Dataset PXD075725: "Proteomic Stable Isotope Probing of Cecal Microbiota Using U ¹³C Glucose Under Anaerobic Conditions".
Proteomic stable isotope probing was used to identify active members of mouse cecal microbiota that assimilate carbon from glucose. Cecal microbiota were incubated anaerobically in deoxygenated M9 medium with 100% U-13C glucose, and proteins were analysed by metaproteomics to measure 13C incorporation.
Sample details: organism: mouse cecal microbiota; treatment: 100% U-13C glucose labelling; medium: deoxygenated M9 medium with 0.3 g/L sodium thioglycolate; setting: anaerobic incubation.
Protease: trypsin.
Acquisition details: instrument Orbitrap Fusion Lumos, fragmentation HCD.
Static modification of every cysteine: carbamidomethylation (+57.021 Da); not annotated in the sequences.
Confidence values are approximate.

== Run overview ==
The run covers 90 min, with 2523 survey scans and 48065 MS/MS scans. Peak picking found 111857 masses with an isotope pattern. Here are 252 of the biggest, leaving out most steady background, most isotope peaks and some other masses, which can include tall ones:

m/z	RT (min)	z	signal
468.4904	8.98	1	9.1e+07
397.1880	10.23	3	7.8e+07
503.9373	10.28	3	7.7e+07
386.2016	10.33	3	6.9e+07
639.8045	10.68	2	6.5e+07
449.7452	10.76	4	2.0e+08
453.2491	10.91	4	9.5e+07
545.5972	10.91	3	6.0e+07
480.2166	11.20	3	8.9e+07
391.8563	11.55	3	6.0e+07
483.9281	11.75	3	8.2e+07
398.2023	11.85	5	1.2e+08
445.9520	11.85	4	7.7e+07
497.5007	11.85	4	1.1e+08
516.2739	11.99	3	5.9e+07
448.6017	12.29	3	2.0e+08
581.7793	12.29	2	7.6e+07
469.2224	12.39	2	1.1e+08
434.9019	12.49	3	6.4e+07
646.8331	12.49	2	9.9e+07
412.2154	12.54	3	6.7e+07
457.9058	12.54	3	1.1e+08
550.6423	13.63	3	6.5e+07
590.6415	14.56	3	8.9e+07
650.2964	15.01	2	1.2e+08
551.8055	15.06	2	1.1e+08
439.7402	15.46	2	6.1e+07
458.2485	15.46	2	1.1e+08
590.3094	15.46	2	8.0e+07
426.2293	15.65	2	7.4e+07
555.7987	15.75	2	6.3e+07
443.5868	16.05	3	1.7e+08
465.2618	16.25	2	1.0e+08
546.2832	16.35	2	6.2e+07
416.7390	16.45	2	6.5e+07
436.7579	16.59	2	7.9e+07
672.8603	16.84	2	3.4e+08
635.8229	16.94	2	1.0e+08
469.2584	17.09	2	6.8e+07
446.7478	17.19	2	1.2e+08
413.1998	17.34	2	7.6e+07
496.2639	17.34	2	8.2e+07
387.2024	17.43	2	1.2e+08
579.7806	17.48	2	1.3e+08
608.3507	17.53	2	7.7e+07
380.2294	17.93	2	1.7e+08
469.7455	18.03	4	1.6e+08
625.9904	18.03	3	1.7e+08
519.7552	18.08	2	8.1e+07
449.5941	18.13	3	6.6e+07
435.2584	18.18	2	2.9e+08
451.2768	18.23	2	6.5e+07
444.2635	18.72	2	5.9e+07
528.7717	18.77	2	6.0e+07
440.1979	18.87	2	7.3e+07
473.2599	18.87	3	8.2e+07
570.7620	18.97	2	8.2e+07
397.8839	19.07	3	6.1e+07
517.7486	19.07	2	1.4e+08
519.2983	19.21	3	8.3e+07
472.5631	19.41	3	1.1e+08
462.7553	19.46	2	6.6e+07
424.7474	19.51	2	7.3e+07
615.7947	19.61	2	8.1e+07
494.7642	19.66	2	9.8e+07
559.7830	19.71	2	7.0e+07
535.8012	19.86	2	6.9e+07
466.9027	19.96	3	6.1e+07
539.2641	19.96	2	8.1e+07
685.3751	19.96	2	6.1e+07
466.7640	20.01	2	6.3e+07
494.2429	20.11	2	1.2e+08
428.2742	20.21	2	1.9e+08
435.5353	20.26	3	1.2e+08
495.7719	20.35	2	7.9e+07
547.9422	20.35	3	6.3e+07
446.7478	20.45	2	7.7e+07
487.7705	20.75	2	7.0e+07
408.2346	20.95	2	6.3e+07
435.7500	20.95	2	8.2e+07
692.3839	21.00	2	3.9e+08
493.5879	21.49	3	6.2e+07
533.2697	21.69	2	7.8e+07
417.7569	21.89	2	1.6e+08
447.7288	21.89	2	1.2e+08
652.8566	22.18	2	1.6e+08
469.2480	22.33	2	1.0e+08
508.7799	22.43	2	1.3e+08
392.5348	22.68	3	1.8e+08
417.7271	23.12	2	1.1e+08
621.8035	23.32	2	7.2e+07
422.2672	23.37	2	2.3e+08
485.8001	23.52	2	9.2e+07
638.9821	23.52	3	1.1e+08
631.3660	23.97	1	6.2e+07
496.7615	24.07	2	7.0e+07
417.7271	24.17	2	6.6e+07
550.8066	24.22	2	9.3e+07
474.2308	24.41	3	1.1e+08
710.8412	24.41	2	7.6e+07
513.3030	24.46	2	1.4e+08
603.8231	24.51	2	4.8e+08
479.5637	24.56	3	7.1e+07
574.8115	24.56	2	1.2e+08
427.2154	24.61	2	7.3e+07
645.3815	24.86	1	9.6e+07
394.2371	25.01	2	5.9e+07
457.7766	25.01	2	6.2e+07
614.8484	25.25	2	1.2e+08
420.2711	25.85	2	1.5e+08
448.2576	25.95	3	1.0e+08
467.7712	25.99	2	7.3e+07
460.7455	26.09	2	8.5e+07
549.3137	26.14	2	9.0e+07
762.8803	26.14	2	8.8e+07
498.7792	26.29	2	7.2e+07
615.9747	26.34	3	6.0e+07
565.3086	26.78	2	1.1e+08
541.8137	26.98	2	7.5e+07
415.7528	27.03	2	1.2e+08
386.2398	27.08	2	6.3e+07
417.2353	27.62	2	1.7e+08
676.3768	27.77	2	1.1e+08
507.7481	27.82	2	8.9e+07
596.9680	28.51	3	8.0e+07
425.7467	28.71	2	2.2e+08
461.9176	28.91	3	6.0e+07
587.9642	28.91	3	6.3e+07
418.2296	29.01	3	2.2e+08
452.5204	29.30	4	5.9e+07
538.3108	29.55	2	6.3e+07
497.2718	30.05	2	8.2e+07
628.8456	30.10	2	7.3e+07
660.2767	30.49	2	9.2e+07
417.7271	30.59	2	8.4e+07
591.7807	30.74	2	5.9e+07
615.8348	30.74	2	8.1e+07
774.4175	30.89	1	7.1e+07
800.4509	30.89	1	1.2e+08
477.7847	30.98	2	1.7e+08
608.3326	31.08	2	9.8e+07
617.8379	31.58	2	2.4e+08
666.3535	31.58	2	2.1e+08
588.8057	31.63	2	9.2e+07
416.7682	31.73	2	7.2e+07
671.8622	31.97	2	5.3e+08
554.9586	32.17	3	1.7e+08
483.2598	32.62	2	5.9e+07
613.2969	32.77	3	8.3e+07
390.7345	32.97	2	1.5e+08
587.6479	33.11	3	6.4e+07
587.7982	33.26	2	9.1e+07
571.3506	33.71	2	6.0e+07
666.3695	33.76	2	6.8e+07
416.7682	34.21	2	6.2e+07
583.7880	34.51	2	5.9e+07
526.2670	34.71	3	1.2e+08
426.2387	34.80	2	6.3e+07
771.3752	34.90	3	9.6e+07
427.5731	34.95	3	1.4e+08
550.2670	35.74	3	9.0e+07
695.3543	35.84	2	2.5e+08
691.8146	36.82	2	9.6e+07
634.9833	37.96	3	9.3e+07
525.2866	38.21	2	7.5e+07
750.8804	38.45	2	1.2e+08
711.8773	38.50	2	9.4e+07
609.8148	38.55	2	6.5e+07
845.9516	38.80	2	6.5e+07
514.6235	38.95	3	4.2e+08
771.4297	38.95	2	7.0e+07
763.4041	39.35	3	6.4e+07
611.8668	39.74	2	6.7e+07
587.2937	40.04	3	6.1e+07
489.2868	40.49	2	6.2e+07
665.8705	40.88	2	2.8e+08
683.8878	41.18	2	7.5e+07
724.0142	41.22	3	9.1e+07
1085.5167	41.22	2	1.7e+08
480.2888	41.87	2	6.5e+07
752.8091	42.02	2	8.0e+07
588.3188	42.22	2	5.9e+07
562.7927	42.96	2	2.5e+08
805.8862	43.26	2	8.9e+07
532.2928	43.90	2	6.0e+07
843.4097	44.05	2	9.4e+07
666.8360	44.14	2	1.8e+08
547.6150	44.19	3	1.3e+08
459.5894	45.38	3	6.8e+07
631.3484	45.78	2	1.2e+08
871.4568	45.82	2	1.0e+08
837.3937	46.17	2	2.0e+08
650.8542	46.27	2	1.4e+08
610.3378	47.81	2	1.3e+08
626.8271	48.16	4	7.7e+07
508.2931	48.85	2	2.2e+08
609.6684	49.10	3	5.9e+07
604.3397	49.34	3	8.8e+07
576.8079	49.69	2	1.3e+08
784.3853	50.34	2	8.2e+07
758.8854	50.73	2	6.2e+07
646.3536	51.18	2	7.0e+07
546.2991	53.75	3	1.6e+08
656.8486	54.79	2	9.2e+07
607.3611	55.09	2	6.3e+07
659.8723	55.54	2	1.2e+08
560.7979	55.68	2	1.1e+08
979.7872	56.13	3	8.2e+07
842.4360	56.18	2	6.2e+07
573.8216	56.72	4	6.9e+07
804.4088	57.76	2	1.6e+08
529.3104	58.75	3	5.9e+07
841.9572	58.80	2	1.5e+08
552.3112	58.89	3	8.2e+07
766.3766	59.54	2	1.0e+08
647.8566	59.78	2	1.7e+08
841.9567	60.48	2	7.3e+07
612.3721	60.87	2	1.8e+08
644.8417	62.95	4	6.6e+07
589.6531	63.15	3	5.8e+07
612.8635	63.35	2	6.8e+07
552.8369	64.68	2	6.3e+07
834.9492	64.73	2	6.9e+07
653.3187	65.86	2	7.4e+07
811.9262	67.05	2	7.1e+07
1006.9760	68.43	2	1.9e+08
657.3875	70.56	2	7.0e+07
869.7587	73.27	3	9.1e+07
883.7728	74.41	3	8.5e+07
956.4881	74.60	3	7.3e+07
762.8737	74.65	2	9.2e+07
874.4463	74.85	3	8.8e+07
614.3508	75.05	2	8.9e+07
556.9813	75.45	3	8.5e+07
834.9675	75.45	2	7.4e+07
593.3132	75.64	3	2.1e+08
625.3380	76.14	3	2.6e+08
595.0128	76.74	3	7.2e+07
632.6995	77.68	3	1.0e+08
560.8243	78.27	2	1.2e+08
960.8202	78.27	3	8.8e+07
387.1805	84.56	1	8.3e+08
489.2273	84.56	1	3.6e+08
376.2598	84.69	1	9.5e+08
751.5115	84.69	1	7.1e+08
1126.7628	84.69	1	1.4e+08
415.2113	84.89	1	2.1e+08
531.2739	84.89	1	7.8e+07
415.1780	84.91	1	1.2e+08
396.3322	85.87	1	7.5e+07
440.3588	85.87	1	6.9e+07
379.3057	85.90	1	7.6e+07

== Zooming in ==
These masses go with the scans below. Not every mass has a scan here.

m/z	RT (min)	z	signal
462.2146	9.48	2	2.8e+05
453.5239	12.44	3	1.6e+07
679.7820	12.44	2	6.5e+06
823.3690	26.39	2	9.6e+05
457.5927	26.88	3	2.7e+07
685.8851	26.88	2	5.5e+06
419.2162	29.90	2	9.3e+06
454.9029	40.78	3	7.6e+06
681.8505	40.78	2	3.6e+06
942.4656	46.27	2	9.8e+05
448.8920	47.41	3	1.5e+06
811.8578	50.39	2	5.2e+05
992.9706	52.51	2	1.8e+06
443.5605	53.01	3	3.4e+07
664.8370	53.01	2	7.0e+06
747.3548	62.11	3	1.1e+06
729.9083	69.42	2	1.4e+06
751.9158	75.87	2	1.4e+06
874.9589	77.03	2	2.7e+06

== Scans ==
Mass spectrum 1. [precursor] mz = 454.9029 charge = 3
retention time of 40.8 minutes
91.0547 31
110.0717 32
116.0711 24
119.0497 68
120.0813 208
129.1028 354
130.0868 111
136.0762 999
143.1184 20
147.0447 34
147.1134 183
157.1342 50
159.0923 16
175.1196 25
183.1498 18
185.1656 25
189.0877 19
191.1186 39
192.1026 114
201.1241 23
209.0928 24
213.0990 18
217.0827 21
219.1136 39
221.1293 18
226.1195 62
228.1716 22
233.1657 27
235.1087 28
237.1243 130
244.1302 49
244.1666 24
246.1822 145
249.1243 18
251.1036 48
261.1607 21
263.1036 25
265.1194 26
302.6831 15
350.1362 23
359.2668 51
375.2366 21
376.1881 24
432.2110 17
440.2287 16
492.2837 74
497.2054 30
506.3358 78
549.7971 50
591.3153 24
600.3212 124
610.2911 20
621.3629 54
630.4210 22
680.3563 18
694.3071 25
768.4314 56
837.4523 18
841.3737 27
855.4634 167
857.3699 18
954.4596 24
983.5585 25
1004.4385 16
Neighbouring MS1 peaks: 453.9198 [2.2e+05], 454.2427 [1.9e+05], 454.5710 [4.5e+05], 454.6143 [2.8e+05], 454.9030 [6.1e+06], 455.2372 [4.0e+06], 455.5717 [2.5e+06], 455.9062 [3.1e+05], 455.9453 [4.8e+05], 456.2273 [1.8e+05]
Peptide call: YTDKSFDFIVK
Confidence: 99%
Assigned peaks:
* 120.0813 = immonium F
* 129.1028 = y1-H2O
* 130.0868 = y1-NH3
* 136.0762 = immonium Y
* 147.1134 = y1
* 189.0877 = internal TD-CO
* 217.0827 = internal TD
* 228.1716 = y2-H2O
* 233.1657 = internal FI-CO
* 235.1087 = internal SF
* 237.1243 = a2
* 244.1302 = internal DK
* 246.1822 = y2
* 261.1607 = internal FI
* 263.1036 = internal FD
* 265.1194 = b2
* 350.1362 = internal SFD
* 359.2668 = y3
* 376.1881 = internal DFI
* 432.2110 = internal TDKS
* 492.2837 = y8²⁺
* 497.2054 = internal SFDF
* 506.3358 = y4
* 549.7971 = y9²⁺
* 591.3153 = y10-H2O²⁺
* 600.3212 = y10²⁺
* 621.3629 = y5
* 768.4314 = y6
* 837.4523 = y7-H2O
* 855.4634 = y7
* 857.3699 = b7
* 983.5585 = y8
* 1004.4385 = b8

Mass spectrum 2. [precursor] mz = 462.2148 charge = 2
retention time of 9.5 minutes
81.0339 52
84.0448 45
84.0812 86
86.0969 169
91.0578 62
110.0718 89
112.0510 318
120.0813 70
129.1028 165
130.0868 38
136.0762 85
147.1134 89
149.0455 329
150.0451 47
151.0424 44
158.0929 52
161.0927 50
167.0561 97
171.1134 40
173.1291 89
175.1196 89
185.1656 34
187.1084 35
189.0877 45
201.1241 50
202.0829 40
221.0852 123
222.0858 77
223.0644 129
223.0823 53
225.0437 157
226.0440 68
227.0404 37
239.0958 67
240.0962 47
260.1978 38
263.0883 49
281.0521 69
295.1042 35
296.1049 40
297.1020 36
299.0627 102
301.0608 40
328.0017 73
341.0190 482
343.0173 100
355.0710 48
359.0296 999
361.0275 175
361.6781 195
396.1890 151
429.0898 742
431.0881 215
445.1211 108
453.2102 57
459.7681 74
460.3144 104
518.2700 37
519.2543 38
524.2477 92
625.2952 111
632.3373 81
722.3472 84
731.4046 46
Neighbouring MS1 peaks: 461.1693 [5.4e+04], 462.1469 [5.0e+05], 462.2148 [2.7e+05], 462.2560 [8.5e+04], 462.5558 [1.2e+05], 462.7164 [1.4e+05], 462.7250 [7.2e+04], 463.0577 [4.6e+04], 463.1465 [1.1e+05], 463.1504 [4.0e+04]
Peptide call: GGSPTAYDR
Confidence: 90%
Assigned peaks:
* 136.0762 = immonium Y
* 158.0929 = y1-NH3
* 175.1196 = y1
* 202.0829 = b3
* 361.6781 = y6²⁺
* 396.1890 = y7-H2O²⁺
* 453.2102 = y3
* 524.2477 = y4
* 625.2952 = y5
* 722.3472 = y6

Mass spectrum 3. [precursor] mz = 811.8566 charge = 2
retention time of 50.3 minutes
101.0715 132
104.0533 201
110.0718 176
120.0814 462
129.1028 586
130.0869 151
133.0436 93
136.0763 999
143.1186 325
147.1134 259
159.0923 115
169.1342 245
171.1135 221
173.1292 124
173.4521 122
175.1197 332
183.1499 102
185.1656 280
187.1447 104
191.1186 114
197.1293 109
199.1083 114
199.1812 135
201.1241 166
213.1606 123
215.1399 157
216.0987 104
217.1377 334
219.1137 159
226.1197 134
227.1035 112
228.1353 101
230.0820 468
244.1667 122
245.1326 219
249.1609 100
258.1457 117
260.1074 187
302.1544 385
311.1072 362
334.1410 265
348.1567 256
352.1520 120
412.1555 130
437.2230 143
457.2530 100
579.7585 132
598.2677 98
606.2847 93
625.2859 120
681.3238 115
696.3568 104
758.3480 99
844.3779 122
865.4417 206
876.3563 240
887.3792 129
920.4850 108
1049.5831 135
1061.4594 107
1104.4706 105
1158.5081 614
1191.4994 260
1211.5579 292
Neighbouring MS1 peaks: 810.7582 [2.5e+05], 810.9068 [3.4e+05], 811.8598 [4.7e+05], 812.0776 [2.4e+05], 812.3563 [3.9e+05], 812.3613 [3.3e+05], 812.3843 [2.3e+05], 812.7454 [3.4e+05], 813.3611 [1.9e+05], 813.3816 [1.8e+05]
Peptide call: YM(+15.99)TPGGIFDAYDEK
Confidence: 90%
Assigned peaks:
* 104.0533 = immonium M
* 120.0814 = immonium F
* 129.1028 = y1-H2O
* 130.0869 = y1-NH3
* 136.0763 = immonium Y
* 147.1134 = y1
* 228.1353 = internal GGI
* 258.1457 = y2-H2O
* 311.1072 = b2
* 334.1410 = internal FDA
* 348.1567 = b3-CH4SO
* 412.1555 = b3
* 606.2847 = y11²⁺
* 625.2859 = y5
* 887.3792 = y7
* 1211.5579 = y11
Another precursor seems to contribute: AVMQSDIYDEYMR [z=2] - b2 171.1135, y1 175.1197, b3 302.1544, y4 598.2677, y6 876.3563, y8 1104.4706, y9 1191.4994

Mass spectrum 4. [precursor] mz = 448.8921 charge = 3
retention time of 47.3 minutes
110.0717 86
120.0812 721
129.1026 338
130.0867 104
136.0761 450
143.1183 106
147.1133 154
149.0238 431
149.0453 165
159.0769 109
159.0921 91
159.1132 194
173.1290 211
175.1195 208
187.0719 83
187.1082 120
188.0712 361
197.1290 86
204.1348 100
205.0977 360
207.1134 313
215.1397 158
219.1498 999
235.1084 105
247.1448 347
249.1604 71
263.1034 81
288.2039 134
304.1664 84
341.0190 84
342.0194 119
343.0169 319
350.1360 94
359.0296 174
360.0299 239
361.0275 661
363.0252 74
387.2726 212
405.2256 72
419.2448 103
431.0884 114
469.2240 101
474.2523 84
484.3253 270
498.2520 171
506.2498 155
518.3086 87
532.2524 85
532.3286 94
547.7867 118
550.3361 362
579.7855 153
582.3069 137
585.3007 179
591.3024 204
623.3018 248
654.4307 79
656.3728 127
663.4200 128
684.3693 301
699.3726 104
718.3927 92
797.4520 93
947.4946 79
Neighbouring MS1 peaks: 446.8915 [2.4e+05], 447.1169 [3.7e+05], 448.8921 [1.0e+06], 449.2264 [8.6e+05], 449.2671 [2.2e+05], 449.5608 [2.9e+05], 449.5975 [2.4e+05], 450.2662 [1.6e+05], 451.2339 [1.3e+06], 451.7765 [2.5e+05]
Peptide call: VSFDADKLFM(+15.99)R
Confidence: 99%
Assigned peaks:
* 120.0812 = immonium F
* 159.1132 = a2
* 175.1195 = y1
* 187.1082 = b2
* 405.2256 = y3-CH4SO
* 469.2240 = y3
* 474.2523 = y8-CH4SO²⁺
* 506.2498 = y8²⁺
* 518.3086 = y4-CH4SO
* 547.7867 = y9-CH4SO²⁺
* 579.7855 = y9²⁺
* 582.3069 = y4
* 591.3024 = y10-CH4SO²⁺
* 623.3018 = y10²⁺
* 947.4946 = y8-CH4SO

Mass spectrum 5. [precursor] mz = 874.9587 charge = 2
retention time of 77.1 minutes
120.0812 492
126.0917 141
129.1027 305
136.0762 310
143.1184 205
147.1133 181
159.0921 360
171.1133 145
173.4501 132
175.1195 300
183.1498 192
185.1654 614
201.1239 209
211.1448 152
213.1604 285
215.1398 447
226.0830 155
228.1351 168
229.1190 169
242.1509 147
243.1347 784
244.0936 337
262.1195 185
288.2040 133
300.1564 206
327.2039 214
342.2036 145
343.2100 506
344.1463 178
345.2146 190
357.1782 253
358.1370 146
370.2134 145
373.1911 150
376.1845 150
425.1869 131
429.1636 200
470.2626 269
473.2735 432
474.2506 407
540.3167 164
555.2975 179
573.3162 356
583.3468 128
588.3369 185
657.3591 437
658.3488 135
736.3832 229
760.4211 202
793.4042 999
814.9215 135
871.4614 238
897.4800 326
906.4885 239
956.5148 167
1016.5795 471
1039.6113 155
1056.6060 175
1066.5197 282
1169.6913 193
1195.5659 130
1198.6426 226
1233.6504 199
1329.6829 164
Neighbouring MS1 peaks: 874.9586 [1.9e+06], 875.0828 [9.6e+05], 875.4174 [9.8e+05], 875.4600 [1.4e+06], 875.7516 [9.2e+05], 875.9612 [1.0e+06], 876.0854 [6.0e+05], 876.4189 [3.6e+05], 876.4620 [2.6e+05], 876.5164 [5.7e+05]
Peptide call: IEVEDFPAFILVDNK
Confidence: 90%
Assigned peaks:
* 120.0812 = immonium F
* 129.1027 = y1-H2O
* 147.1133 = y1
* 215.1398 = a2
* 243.1347 = b2
* 342.2036 = b3
* 376.1845 = y3
* 588.3369 = y5
* 1016.5795 = y9

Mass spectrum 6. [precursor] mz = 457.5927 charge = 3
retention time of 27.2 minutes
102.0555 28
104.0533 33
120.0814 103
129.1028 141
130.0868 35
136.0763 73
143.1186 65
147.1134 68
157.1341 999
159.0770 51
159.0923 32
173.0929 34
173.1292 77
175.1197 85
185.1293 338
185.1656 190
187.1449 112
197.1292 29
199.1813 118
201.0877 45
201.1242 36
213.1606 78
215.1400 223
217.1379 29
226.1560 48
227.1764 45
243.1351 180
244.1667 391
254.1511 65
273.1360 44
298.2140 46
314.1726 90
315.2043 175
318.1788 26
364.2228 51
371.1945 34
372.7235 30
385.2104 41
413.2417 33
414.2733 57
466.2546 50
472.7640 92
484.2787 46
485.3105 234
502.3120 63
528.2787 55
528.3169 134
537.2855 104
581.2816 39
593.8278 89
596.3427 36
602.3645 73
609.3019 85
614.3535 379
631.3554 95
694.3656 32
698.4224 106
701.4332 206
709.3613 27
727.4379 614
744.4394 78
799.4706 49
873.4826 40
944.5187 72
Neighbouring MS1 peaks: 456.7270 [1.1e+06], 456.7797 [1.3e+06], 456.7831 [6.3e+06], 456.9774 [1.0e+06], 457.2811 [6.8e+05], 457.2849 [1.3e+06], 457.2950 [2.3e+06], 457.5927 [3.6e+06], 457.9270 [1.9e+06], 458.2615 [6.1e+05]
Peptide call: ALIEAELEAQKR
Confidence: 99%
Assigned peaks:
* 102.0555 = immonium E
* 157.1341 = a2
* 175.1197 = y1
* 185.1293 = b2
* 298.2140 = b3
* 314.1726 = internal IEA
* 372.7235 = y6²⁺
* 472.7640 = y8²⁺
* 502.3120 = y4
* 528.2787 = y9-H2O²⁺
* 537.2855 = y9²⁺
* 593.8278 = y10²⁺
* 631.3554 = y5
* 744.4394 = y6
* 873.4826 = y7
* 944.5187 = y8

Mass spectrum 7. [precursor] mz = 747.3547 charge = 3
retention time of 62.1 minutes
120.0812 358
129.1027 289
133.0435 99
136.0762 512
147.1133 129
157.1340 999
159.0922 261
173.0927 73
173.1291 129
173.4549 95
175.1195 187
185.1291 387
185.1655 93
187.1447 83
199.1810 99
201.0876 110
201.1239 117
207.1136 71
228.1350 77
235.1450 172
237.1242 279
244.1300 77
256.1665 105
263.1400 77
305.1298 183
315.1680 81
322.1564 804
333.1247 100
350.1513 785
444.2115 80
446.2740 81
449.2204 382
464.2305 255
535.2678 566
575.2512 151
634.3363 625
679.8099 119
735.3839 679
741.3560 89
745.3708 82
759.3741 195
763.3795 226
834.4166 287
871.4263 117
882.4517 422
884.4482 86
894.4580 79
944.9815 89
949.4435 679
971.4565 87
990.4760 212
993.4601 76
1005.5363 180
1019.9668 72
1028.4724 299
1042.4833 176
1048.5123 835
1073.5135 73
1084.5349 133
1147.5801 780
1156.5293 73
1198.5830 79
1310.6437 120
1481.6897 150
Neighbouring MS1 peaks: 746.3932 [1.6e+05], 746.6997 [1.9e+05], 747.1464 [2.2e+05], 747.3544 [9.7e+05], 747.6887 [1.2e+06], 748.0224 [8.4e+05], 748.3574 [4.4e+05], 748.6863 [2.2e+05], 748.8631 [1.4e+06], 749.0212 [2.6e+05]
Peptide call: AIAEDKMPDLNCFTVASAMR
Confidence: 75%
Assigned peaks:
* 120.0812 = immonium F
* 133.0435 = immonium C(cam)
* 157.1340 = a2
* 175.1195 = y1
* 185.1291 = b2
* 256.1665 = b3
* 444.2115 = internal AEDK
* 464.2305 = y4
* 535.2678 = y5
* 634.3363 = y6
* 679.8099 = b12²⁺
* 735.3839 = y7
* 741.3560 = y13²⁺
* 759.3741 = b7
* 882.4517 = y8
* 971.4565 = b9
* 1019.9668 = y18-NH3²⁺
* 1028.4724 = y18²⁺
* 1042.4833 = y9
* 1084.5349 = b10
* 1156.5293 = y10
* 1198.5830 = b11
* 1481.6897 = y13

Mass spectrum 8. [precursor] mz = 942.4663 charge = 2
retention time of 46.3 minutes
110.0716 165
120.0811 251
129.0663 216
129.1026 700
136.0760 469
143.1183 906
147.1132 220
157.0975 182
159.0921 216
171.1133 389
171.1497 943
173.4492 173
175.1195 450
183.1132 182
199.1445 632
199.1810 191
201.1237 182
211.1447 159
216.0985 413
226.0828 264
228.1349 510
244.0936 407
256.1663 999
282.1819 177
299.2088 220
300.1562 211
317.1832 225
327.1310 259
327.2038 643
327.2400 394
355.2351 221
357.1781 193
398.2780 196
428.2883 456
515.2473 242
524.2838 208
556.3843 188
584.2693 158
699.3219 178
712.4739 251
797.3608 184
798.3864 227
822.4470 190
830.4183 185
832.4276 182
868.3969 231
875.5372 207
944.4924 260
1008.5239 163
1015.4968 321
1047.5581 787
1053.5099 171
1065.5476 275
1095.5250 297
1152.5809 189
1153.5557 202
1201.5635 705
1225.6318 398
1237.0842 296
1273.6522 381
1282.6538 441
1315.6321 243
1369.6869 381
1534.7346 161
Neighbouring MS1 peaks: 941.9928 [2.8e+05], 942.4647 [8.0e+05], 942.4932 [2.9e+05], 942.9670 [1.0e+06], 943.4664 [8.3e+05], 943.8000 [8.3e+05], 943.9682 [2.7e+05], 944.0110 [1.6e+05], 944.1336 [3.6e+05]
Peptide call: GIENTSGPLGQGHTFAVGAA
Confidence: 90%
Assigned peaks:
* 110.0716 = immonium H
* 120.0811 = immonium F
* 143.1183 = a2
* 171.1133 = b2
* 228.1349 = internal AVG
* 300.1562 = b3
* 317.1832 = y4
* 357.1781 = internal IEN
* 515.2473 = b5
* 584.2693 = b6-H2O
* 830.4183 = y9
* 1015.4968 = y11
* 1225.6318 = y13
* 1282.6538 = y14
* 1369.6869 = y15

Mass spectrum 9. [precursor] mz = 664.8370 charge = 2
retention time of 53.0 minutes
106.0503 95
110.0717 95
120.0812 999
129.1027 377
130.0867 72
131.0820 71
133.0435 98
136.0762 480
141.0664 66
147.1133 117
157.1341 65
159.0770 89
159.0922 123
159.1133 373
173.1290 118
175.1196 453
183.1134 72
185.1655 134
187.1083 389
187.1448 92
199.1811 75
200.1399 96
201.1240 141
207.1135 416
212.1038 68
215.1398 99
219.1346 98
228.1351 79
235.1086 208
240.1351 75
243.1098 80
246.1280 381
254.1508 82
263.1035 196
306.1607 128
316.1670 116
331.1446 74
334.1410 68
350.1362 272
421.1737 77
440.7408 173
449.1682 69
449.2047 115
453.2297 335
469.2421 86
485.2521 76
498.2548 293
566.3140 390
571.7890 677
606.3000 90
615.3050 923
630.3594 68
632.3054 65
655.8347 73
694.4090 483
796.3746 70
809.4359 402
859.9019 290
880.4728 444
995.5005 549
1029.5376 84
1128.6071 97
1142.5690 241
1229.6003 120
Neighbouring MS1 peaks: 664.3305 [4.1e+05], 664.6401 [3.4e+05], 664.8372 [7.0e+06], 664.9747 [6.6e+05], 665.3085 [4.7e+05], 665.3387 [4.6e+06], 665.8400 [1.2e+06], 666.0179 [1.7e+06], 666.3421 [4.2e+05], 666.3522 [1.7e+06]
Compared with scan 4, this peptide measures about 16.00 Da lighter. The peaks in common include that scan's b2 and y1. Shifted by that mass, divided by the ion's charge: that scan's y3 to 453.2297, y4 to 566.3140, y8²⁺ to 498.2548, y9²⁺ to 571.7890, y10²⁺ to 615.3050.
Peptide call: VSFDADKLFMR
Confidence: 99%
Assigned peaks:
* 120.0812 = immonium F
* 159.1133 = a2
* 175.1196 = y1
* 187.1083 = b2
* 207.1135 = internal SF-CO
* 235.1086 = internal SF
* 263.1035 = internal FD
* 306.1607 = y2
* 316.1670 = b3-H2O
* 334.1410 = internal FDA
* 350.1362 = internal SFD
* 421.1737 = internal SFDA
* 440.7408 = y7²⁺
* 449.1682 = internal FDAD
* 449.2047 = b4
* 453.2297 = y3
* 498.2548 = y8²⁺
* 566.3140 = y4
* 571.7890 = y9²⁺
* 606.3000 = y10-H2O²⁺
* 615.3050 = y10²⁺
* 655.8347 = prec-H2O²⁺
* 694.4090 = y5
* 809.4359 = y6
* 880.4728 = y7
* 995.5005 = y8
* 1142.5690 = y9
* 1229.6003 = y10

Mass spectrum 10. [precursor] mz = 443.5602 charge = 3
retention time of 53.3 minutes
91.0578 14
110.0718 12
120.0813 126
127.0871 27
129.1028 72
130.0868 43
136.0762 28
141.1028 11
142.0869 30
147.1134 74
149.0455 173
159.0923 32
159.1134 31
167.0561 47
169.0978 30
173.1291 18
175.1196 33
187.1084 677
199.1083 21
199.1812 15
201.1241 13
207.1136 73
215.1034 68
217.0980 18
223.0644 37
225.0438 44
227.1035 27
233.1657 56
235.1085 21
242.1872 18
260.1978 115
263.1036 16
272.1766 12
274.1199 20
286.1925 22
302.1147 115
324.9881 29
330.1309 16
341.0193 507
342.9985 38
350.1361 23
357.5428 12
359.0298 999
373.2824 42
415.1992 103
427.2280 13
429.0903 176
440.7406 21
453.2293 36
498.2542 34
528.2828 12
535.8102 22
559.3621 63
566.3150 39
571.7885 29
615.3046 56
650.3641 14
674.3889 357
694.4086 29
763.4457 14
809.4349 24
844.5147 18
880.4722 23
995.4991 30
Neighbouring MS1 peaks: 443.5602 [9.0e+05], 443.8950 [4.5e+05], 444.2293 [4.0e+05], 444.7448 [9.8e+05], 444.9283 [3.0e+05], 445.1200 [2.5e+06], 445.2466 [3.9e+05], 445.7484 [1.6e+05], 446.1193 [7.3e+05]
Same neutral mass as scan 9, at another charge and at about the same time. Shared peaks include that scan's y5, y6, y7, y7²⁺, y8, y8²⁺, y9²⁺ and y10²⁺.
Peptide call: VSFDADKLFMR
Confidence: 99%
Assigned peaks:
* 120.0813 = immonium F
* 159.1134 = a2
* 169.0978 = b2-H2O
* 175.1196 = y1
* 187.1084 = b2
* 350.1361 = internal SFD
* 440.7406 = y7²⁺
* 453.2293 = y3
* 498.2542 = y8²⁺
* 566.3150 = y4
* 571.7885 = y9²⁺
* 615.3046 = y10²⁺
* 694.4086 = y5
* 809.4349 = y6
* 880.4722 = y7
* 995.4991 = y8

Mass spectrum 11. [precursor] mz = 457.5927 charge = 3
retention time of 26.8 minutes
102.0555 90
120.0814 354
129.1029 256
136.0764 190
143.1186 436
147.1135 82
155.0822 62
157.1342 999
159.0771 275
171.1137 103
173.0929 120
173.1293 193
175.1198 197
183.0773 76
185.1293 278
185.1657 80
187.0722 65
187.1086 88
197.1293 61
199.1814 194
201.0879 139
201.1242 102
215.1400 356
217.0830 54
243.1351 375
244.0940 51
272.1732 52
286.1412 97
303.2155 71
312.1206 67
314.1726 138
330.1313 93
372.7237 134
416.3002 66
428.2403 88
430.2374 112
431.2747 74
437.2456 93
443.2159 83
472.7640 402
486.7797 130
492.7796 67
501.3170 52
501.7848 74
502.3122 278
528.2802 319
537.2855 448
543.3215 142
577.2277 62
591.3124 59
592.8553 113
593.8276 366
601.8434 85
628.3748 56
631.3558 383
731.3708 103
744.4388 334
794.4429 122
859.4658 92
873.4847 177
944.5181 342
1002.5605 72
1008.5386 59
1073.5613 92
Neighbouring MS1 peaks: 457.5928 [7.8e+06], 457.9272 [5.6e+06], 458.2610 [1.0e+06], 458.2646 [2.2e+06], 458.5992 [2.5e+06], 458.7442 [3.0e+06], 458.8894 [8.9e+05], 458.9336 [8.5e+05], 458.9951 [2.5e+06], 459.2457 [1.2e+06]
The same precursor as scan 6 and at about the same time. The peaks in common include scan 6's y5, y6, y6²⁺, y7, y8, y8²⁺, y9²⁺ and y10²⁺.
Peptide call: ALIEAELEAQKR
Confidence: 99%
Assigned peaks:
* 102.0555 = immonium E
* 157.1342 = a2
* 173.0929 = internal EA-CO
* 175.1198 = y1
* 183.0773 = internal EA-H2O
* 185.1293 = b2
* 201.0879 = internal EA
* 215.1400 = internal IE-CO
* 243.1351 = internal IE
* 303.2155 = y2
* 312.1206 = internal EAE-H2O
* 314.1726 = internal IEA
* 330.1313 = internal EAE
* 372.7237 = y6²⁺
* 428.2403 = y7-H2O²⁺
* 431.2747 = y3
* 437.2456 = y7²⁺
* 443.2159 = internal IEAE
* 472.7640 = y8²⁺
* 502.3122 = y4
* 528.2802 = y9-H2O²⁺
* 537.2855 = y9²⁺
* 593.8276 = y10²⁺
* 631.3558 = y5
* 744.4388 = y6
* 873.4847 = y7
* 944.5181 = y8
* 1073.5613 = y9

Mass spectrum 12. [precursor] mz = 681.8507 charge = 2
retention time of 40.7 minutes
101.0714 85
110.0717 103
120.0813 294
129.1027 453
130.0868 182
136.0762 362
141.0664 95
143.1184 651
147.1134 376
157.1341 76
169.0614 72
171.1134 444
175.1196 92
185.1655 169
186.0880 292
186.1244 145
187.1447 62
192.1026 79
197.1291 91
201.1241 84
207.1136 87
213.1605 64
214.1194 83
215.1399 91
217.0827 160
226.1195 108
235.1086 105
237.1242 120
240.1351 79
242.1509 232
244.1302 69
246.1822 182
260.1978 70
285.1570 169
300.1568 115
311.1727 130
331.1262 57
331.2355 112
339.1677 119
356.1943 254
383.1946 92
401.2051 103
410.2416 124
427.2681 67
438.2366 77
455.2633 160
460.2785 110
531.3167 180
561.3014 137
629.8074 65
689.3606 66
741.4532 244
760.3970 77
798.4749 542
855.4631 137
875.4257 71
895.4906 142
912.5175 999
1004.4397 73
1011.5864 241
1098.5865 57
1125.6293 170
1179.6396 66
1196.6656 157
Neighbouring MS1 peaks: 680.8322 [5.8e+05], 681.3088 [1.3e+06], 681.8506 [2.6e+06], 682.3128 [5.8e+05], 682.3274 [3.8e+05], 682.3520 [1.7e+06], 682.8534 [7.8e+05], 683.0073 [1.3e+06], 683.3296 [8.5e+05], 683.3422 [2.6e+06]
The same neutral mass as scan 1, at another charge and at about the same time. The peaks in common include scan 1's b8, y1, y2 and y7.
Peptide call: YTDKSFDFIVK
Confidence: 85%
Assigned peaks:
* 120.0813 = immonium F
* 129.1027 = y1-H2O
* 130.0868 = y1-NH3
* 136.0762 = immonium Y
* 147.1134 = y1
* 237.1242 = a2
* 246.1822 = y2
* 855.4631 = y7
* 1004.4397 = b8
* 1098.5865 = y9

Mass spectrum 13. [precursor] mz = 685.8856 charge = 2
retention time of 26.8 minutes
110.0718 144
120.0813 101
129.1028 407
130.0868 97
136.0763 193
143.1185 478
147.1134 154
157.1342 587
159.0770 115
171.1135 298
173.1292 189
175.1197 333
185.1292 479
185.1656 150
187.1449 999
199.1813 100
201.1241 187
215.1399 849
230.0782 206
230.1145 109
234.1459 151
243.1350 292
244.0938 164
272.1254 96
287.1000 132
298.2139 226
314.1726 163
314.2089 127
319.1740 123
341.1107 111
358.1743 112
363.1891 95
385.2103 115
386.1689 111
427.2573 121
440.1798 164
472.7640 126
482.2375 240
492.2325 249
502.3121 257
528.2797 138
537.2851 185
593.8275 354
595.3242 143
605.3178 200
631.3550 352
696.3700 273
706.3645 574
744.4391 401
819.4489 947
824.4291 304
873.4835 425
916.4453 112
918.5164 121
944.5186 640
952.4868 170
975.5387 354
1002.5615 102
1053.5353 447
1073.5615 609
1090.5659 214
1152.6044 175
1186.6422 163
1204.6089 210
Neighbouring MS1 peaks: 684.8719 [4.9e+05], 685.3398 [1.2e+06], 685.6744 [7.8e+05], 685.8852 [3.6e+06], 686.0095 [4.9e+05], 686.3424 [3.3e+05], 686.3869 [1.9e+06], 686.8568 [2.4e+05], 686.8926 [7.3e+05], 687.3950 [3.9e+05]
The same neutral mass as scan 6, at another charge and at about the same time. The peaks in common include scan 6's y4, y5, y6, y7, y8, y8²⁺, y9²⁺ and y10²⁺.
Peptide call: ALIEAELEAQKR
Confidence: 99%
Assigned peaks:
* 157.1342 = a2
* 175.1197 = y1
* 185.1292 = b2
* 298.2139 = b3
* 314.1726 = internal IEA
* 427.2573 = b4
* 472.7640 = y8²⁺
* 502.3121 = y4
* 528.2797 = y9-H2O²⁺
* 537.2851 = y9²⁺
* 593.8275 = y10²⁺
* 631.3550 = y5
* 744.4391 = y6
* 873.4835 = y7
* 944.5186 = y8
* 1073.5615 = y9
* 1186.6422 = y10

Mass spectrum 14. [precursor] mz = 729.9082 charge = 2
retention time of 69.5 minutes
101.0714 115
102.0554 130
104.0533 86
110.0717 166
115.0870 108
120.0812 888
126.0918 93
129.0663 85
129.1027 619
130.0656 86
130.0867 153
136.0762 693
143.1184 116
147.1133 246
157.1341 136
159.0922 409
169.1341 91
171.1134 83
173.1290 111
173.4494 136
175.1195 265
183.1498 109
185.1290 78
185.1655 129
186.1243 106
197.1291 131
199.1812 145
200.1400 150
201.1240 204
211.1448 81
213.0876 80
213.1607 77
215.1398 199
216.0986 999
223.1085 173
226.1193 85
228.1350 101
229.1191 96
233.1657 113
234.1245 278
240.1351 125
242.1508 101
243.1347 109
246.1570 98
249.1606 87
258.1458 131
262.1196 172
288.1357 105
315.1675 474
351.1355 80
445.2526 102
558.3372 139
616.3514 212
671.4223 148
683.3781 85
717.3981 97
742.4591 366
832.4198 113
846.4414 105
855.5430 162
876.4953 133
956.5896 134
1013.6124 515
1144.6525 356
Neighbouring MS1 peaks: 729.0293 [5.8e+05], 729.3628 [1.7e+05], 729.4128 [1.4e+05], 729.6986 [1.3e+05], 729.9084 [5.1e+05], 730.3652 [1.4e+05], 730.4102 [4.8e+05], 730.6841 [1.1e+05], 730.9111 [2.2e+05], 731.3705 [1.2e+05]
Peptide call: TNVMGTLALLQAAR
Confidence: 99%
Assigned peaks:
* 101.0714 = immonium Q
* 104.0533 = immonium M
* 175.1195 = y1
* 216.0986 = b2
* 246.1570 = y2
* 315.1675 = b3
* 445.2526 = y4
* 558.3372 = y5
* 671.4223 = y6
* 742.4591 = y7
* 855.5430 = y8
* 956.5896 = y9
* 1013.6124 = y10
* 1144.6525 = y11

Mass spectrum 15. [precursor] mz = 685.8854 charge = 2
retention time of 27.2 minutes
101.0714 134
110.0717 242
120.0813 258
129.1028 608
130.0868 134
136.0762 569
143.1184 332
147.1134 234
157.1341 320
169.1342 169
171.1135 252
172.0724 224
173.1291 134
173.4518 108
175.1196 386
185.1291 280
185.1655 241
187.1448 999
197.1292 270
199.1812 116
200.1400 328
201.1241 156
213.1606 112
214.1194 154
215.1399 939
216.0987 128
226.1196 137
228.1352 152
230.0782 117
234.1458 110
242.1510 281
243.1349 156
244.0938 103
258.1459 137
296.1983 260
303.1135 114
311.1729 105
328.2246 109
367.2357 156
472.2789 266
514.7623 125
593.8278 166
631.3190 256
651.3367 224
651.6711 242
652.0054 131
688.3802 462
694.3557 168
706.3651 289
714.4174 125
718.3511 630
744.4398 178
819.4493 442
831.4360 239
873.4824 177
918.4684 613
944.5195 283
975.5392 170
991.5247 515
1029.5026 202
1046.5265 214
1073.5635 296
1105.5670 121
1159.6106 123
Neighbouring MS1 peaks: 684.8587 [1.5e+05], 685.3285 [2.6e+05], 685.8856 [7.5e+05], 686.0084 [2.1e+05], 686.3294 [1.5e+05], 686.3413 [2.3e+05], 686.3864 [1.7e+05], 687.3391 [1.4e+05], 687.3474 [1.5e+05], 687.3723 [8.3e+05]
The same neutral mass as scan 6, at another charge and at about the same time. Recurring here: scan 6's b2, y1, y6, y7, y8 and y10²⁺.
Peptide call: ALIEAELEAQKR
Confidence: 90%
Assigned peaks:
* 101.0714 = immonium Q
* 157.1341 = a2
* 175.1196 = y1
* 185.1291 = b2
* 593.8278 = y10²⁺
* 744.4398 = y6
* 873.4824 = y7
* 944.5195 = y8
* 1073.5635 = y9

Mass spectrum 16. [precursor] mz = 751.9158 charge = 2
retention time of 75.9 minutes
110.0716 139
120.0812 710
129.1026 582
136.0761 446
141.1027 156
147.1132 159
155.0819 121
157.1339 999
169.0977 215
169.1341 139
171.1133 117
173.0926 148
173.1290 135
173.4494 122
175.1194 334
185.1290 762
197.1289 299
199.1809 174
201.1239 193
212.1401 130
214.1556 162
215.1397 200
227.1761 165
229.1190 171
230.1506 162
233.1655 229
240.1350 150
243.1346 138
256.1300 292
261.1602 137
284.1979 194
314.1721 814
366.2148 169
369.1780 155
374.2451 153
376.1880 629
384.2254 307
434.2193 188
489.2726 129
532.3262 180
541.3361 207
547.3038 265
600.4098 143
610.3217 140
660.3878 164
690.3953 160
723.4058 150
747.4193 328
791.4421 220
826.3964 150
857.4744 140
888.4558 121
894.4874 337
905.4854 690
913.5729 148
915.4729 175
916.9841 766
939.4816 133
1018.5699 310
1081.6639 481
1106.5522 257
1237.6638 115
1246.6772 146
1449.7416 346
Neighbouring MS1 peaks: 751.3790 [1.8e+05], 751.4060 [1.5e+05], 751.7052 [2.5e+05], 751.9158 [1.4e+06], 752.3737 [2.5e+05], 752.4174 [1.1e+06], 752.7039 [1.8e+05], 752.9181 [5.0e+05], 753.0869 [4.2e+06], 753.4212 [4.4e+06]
Peptide call: IGLLGSELLTEAMR
Confidence: 90%
Assigned peaks:
* 171.1133 = b2
* 175.1194 = y1
* 284.1979 = b3
* 541.3361 = b6
* 610.3217 = y11²⁺
* 1106.5522 = y10

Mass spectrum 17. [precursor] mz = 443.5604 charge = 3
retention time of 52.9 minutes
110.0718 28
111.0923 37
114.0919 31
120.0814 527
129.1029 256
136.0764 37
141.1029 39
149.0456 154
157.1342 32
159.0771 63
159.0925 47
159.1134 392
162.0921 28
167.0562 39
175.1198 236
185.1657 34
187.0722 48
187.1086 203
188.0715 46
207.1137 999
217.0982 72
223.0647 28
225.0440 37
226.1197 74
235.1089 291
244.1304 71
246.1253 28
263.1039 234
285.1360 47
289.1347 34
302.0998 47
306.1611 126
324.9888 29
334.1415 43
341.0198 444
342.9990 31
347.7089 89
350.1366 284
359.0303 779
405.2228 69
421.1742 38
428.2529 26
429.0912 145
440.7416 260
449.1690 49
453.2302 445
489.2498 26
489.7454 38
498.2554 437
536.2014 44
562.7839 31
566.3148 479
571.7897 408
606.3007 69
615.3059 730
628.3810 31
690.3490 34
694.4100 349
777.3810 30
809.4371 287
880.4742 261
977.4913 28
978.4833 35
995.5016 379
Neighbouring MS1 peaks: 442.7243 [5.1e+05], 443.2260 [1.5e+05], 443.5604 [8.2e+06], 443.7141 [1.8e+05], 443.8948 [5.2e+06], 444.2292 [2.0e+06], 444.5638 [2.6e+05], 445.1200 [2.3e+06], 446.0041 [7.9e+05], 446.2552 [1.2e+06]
The same neutral mass as scan 9, at another charge and at about the same time. Recurring here: that scan's y5, y6, y7, y7²⁺, y8, y8²⁺, y9²⁺ and y10²⁺.
Peptide call: VSFDADKLFMR
Confidence: 99%
Assigned peaks:
* 120.0814 = immonium F
* 159.0771 = internal DA-CO
* 159.1134 = a2
* 175.1198 = y1
* 187.0722 = internal DA
* 187.1086 = b2
* 207.1137 = internal SF-CO
* 217.0982 = internal SF-H2O
* 235.1089 = internal SF
* 244.1304 = internal DK
* 263.1039 = internal FD
* 289.1347 = y2-NH3
* 302.0998 = internal DAD
* 306.1611 = y2
* 334.1415 = internal FDA
* 347.7089 = y5²⁺
* 350.1366 = internal SFD
* 405.2228 = y6²⁺
* 421.1742 = internal SFDA
* 428.2529 = internal ADKL
* 440.7416 = y7²⁺
* 449.1690 = internal FDAD
* 453.2302 = y3
* 489.2498 = y8-H2O²⁺
* 489.7454 = y8-NH3²⁺
* 498.2554 = y8²⁺
* 562.7839 = y9-H2O²⁺
* 566.3148 = y4
* 571.7897 = y9²⁺
* 606.3007 = y10-H2O²⁺
* 615.3059 = y10²⁺
* 694.4100 = y5
* 809.4371 = y6
* 880.4742 = y7
* 977.4913 = y8-H2O
* 978.4833 = y8-NH3
* 995.5016 = y8

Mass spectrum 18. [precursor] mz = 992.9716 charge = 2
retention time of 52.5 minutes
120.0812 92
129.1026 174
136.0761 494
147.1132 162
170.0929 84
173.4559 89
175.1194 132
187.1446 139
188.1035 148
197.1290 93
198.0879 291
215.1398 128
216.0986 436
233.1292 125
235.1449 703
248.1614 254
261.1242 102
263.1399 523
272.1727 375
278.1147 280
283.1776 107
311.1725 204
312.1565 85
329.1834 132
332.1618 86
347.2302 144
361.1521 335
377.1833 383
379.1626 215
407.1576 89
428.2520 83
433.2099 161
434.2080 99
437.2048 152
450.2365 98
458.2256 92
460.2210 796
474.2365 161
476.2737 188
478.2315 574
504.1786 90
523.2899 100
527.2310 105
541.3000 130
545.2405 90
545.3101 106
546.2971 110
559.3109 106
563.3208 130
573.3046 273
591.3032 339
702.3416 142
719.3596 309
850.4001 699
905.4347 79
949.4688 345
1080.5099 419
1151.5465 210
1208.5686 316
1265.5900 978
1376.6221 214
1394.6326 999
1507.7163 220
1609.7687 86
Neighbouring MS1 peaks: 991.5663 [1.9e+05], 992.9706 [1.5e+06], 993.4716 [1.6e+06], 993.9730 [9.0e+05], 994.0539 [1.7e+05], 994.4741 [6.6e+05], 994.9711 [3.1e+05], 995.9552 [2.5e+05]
Peptide call: VYNTIEGGAMVMQDEVTK
Confidence: 99%
Assigned peaks:
* 129.1026 = y1-H2O
* 136.0761 = immonium Y
* 147.1132 = y1
* 187.1446 = internal TI-CO
* 188.1035 = internal NT-CO
* 197.1290 = internal TI-H2O
* 198.0879 = internal NT-H2O
* 215.1398 = internal TI
* 216.0986 = internal NT
* 235.1449 = a2
* 248.1614 = y2
* 263.1399 = b2
* 278.1147 = internal YN
* 311.1725 = internal NTI-H2O
* 329.1834 = internal NTI
* 347.2302 = y3
* 361.1521 = internal YNT-H2O
* 377.1833 = b3
* 379.1626 = internal YNT
* 450.2365 = a4
* 458.2256 = internal NTIE
* 460.2210 = b4-H2O
* 476.2737 = y4
* 478.2315 = b4
* 504.1786 = internal MQDE
* 573.3046 = b5-H2O
* 702.3416 = b6-H2O
* 719.3596 = y6
* 850.4001 = y7
* 905.4347 = b9
* 949.4688 = y8
* 1080.5099 = y9
* 1151.5465 = y10
* 1208.5686 = y11
* 1265.5900 = y12
* 1507.7163 = y14

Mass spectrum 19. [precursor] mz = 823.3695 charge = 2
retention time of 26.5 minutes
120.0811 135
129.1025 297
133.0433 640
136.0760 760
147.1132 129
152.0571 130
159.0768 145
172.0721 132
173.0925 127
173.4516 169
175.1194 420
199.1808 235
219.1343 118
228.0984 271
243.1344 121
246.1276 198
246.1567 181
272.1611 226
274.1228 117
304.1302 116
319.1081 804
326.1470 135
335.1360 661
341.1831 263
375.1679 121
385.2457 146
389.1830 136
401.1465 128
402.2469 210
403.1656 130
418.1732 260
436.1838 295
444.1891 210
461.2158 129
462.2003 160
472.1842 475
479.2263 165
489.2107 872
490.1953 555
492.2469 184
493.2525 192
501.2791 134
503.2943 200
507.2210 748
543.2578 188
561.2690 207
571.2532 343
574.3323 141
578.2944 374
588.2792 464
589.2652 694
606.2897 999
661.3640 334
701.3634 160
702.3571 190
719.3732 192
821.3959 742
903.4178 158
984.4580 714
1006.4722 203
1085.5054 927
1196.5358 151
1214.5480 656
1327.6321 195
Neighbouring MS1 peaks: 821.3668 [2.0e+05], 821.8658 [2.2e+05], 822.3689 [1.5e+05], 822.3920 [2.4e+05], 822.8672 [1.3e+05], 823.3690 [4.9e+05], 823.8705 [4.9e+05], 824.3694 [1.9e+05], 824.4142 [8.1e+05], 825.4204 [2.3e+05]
Peptide call: TGCLETYCSATGVAR
Confidence: 99%
Assigned peaks:
* 133.0433 = immonium C(cam)
* 136.0760 = immonium Y
* 159.0768 = b2
* 175.1194 = y1
* 246.1567 = y2
* 319.1081 = b3
* 402.2469 = y4
* 403.1656 = internal CLE
* 503.2943 = y5
* 543.2578 = y10²⁺
* 574.3323 = y6
* 661.3640 = y7
* 821.3959 = y8
* 984.4580 = y9
* 1085.5054 = y10
* 1196.5358 = y11-H2O
* 1214.5480 = y11
* 1327.6321 = y12

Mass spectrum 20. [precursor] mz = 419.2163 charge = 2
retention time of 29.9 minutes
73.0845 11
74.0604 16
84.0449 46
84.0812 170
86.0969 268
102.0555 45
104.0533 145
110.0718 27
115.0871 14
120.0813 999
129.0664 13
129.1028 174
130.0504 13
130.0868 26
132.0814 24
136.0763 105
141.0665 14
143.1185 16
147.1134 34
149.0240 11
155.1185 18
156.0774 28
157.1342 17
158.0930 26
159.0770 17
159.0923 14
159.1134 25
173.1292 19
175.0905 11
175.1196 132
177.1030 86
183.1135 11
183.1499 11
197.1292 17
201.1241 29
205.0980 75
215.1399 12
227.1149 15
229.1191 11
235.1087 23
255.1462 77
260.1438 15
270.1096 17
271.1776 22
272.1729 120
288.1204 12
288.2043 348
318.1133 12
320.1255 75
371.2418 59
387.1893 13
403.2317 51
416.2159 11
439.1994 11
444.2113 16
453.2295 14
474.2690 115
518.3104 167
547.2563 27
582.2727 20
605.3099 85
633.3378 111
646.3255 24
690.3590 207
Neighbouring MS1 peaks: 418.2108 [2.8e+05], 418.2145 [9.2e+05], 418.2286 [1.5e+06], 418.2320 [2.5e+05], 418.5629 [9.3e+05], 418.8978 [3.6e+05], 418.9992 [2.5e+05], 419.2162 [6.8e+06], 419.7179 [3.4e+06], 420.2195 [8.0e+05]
Peptide call: FGDFVPR
Confidence: 95%
Assigned peaks:
* 120.0813 = immonium F
* 158.0930 = y1-NH3
* 175.1196 = y1
* 177.1030 = a2
* 197.1292 = internal VP
* 205.0980 = b2
* 255.1462 = y2-NH3
* 272.1729 = y2
* 320.1255 = b3
* 371.2418 = y3
* 518.3104 = y4
* 633.3378 = y5
* 690.3590 = y6

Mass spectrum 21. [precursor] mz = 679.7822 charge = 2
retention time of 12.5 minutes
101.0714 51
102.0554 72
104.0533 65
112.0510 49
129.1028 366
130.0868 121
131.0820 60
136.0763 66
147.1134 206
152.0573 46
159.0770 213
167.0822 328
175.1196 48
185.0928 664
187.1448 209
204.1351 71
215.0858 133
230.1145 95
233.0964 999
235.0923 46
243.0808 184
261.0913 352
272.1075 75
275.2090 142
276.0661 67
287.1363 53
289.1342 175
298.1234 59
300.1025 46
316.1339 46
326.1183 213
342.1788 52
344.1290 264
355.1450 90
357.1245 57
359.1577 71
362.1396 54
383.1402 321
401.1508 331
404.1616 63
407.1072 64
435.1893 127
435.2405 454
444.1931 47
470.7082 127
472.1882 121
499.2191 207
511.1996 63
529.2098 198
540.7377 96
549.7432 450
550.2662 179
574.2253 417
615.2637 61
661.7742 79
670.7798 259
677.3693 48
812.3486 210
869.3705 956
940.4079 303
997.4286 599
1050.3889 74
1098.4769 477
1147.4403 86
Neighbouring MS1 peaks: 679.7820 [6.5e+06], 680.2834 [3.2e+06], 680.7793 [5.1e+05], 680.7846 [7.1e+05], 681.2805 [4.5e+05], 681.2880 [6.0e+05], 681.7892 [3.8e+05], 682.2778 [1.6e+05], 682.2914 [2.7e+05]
Peptide call: EMTGAGMMDCKK
Confidence: 99%
Assigned peaks:
* 102.0554 = a1
* 104.0533 = immonium M
* 129.1028 = y1-H2O
* 130.0868 = y1-NH3
* 131.0820 = internal TG-CO
* 147.1134 = y1
* 159.0770 = internal TG
* 230.1145 = internal TGA
* 233.0964 = a2
* 243.0808 = b2-H2O
* 261.0913 = b2
* 275.2090 = y2
* 276.0661 = internal DC
* 287.1363 = internal TGAG
* 289.1342 = internal CK
* 344.1290 = b3-H2O
* 362.1396 = b3
* 401.1508 = b4-H2O
* 404.1616 = internal DCK
* 407.1072 = internal MDC
* 435.1893 = y7²⁺
* 435.2405 = y3
* 470.7082 = y8²⁺
* 472.1882 = b5-H2O
* 499.2191 = y9²⁺
* 529.2098 = b6-H2O
* 540.7377 = y10-H2O²⁺
* 549.7432 = y10²⁺
* 550.2662 = y4
* 615.2637 = y11²⁺
* 670.7798 = prec-H2O²⁺
* 812.3486 = y6
* 869.3705 = y7
* 940.4079 = y8
* 997.4286 = y9
* 1098.4769 = y10

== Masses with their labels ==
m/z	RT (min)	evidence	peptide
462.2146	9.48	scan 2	GGSPTAYDR
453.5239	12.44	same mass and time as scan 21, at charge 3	EMTGAGMMDCKK
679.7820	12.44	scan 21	EMTGAGMMDCKK
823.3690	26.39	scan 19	TGCLETYCSATGVAR
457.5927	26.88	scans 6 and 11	ALIEAELEAQKR
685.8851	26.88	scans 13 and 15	ALIEAELEAQKR
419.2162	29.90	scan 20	FGDFVPR
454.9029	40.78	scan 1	YTDKSFDFIVK
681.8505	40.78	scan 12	YTDKSFDFIVK
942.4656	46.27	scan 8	GIENTSGPLGQGHTFAVGAA
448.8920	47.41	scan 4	VSFDADKLFM(+15.99)R
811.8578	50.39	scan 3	YM(+15.99)TPGGIFDAYDEK
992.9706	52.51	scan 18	VYNTIEGGAMVMQDEVTK
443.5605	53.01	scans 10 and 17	VSFDADKLFMR
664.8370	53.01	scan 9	VSFDADKLFMR
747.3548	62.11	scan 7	AIAEDKMPDLNCFTVASAMR (uncertain)
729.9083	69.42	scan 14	TNVMGTLALLQAAR
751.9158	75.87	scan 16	IGLLGSELLTEAMR
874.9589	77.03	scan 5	IEVEDFPAFILVDNK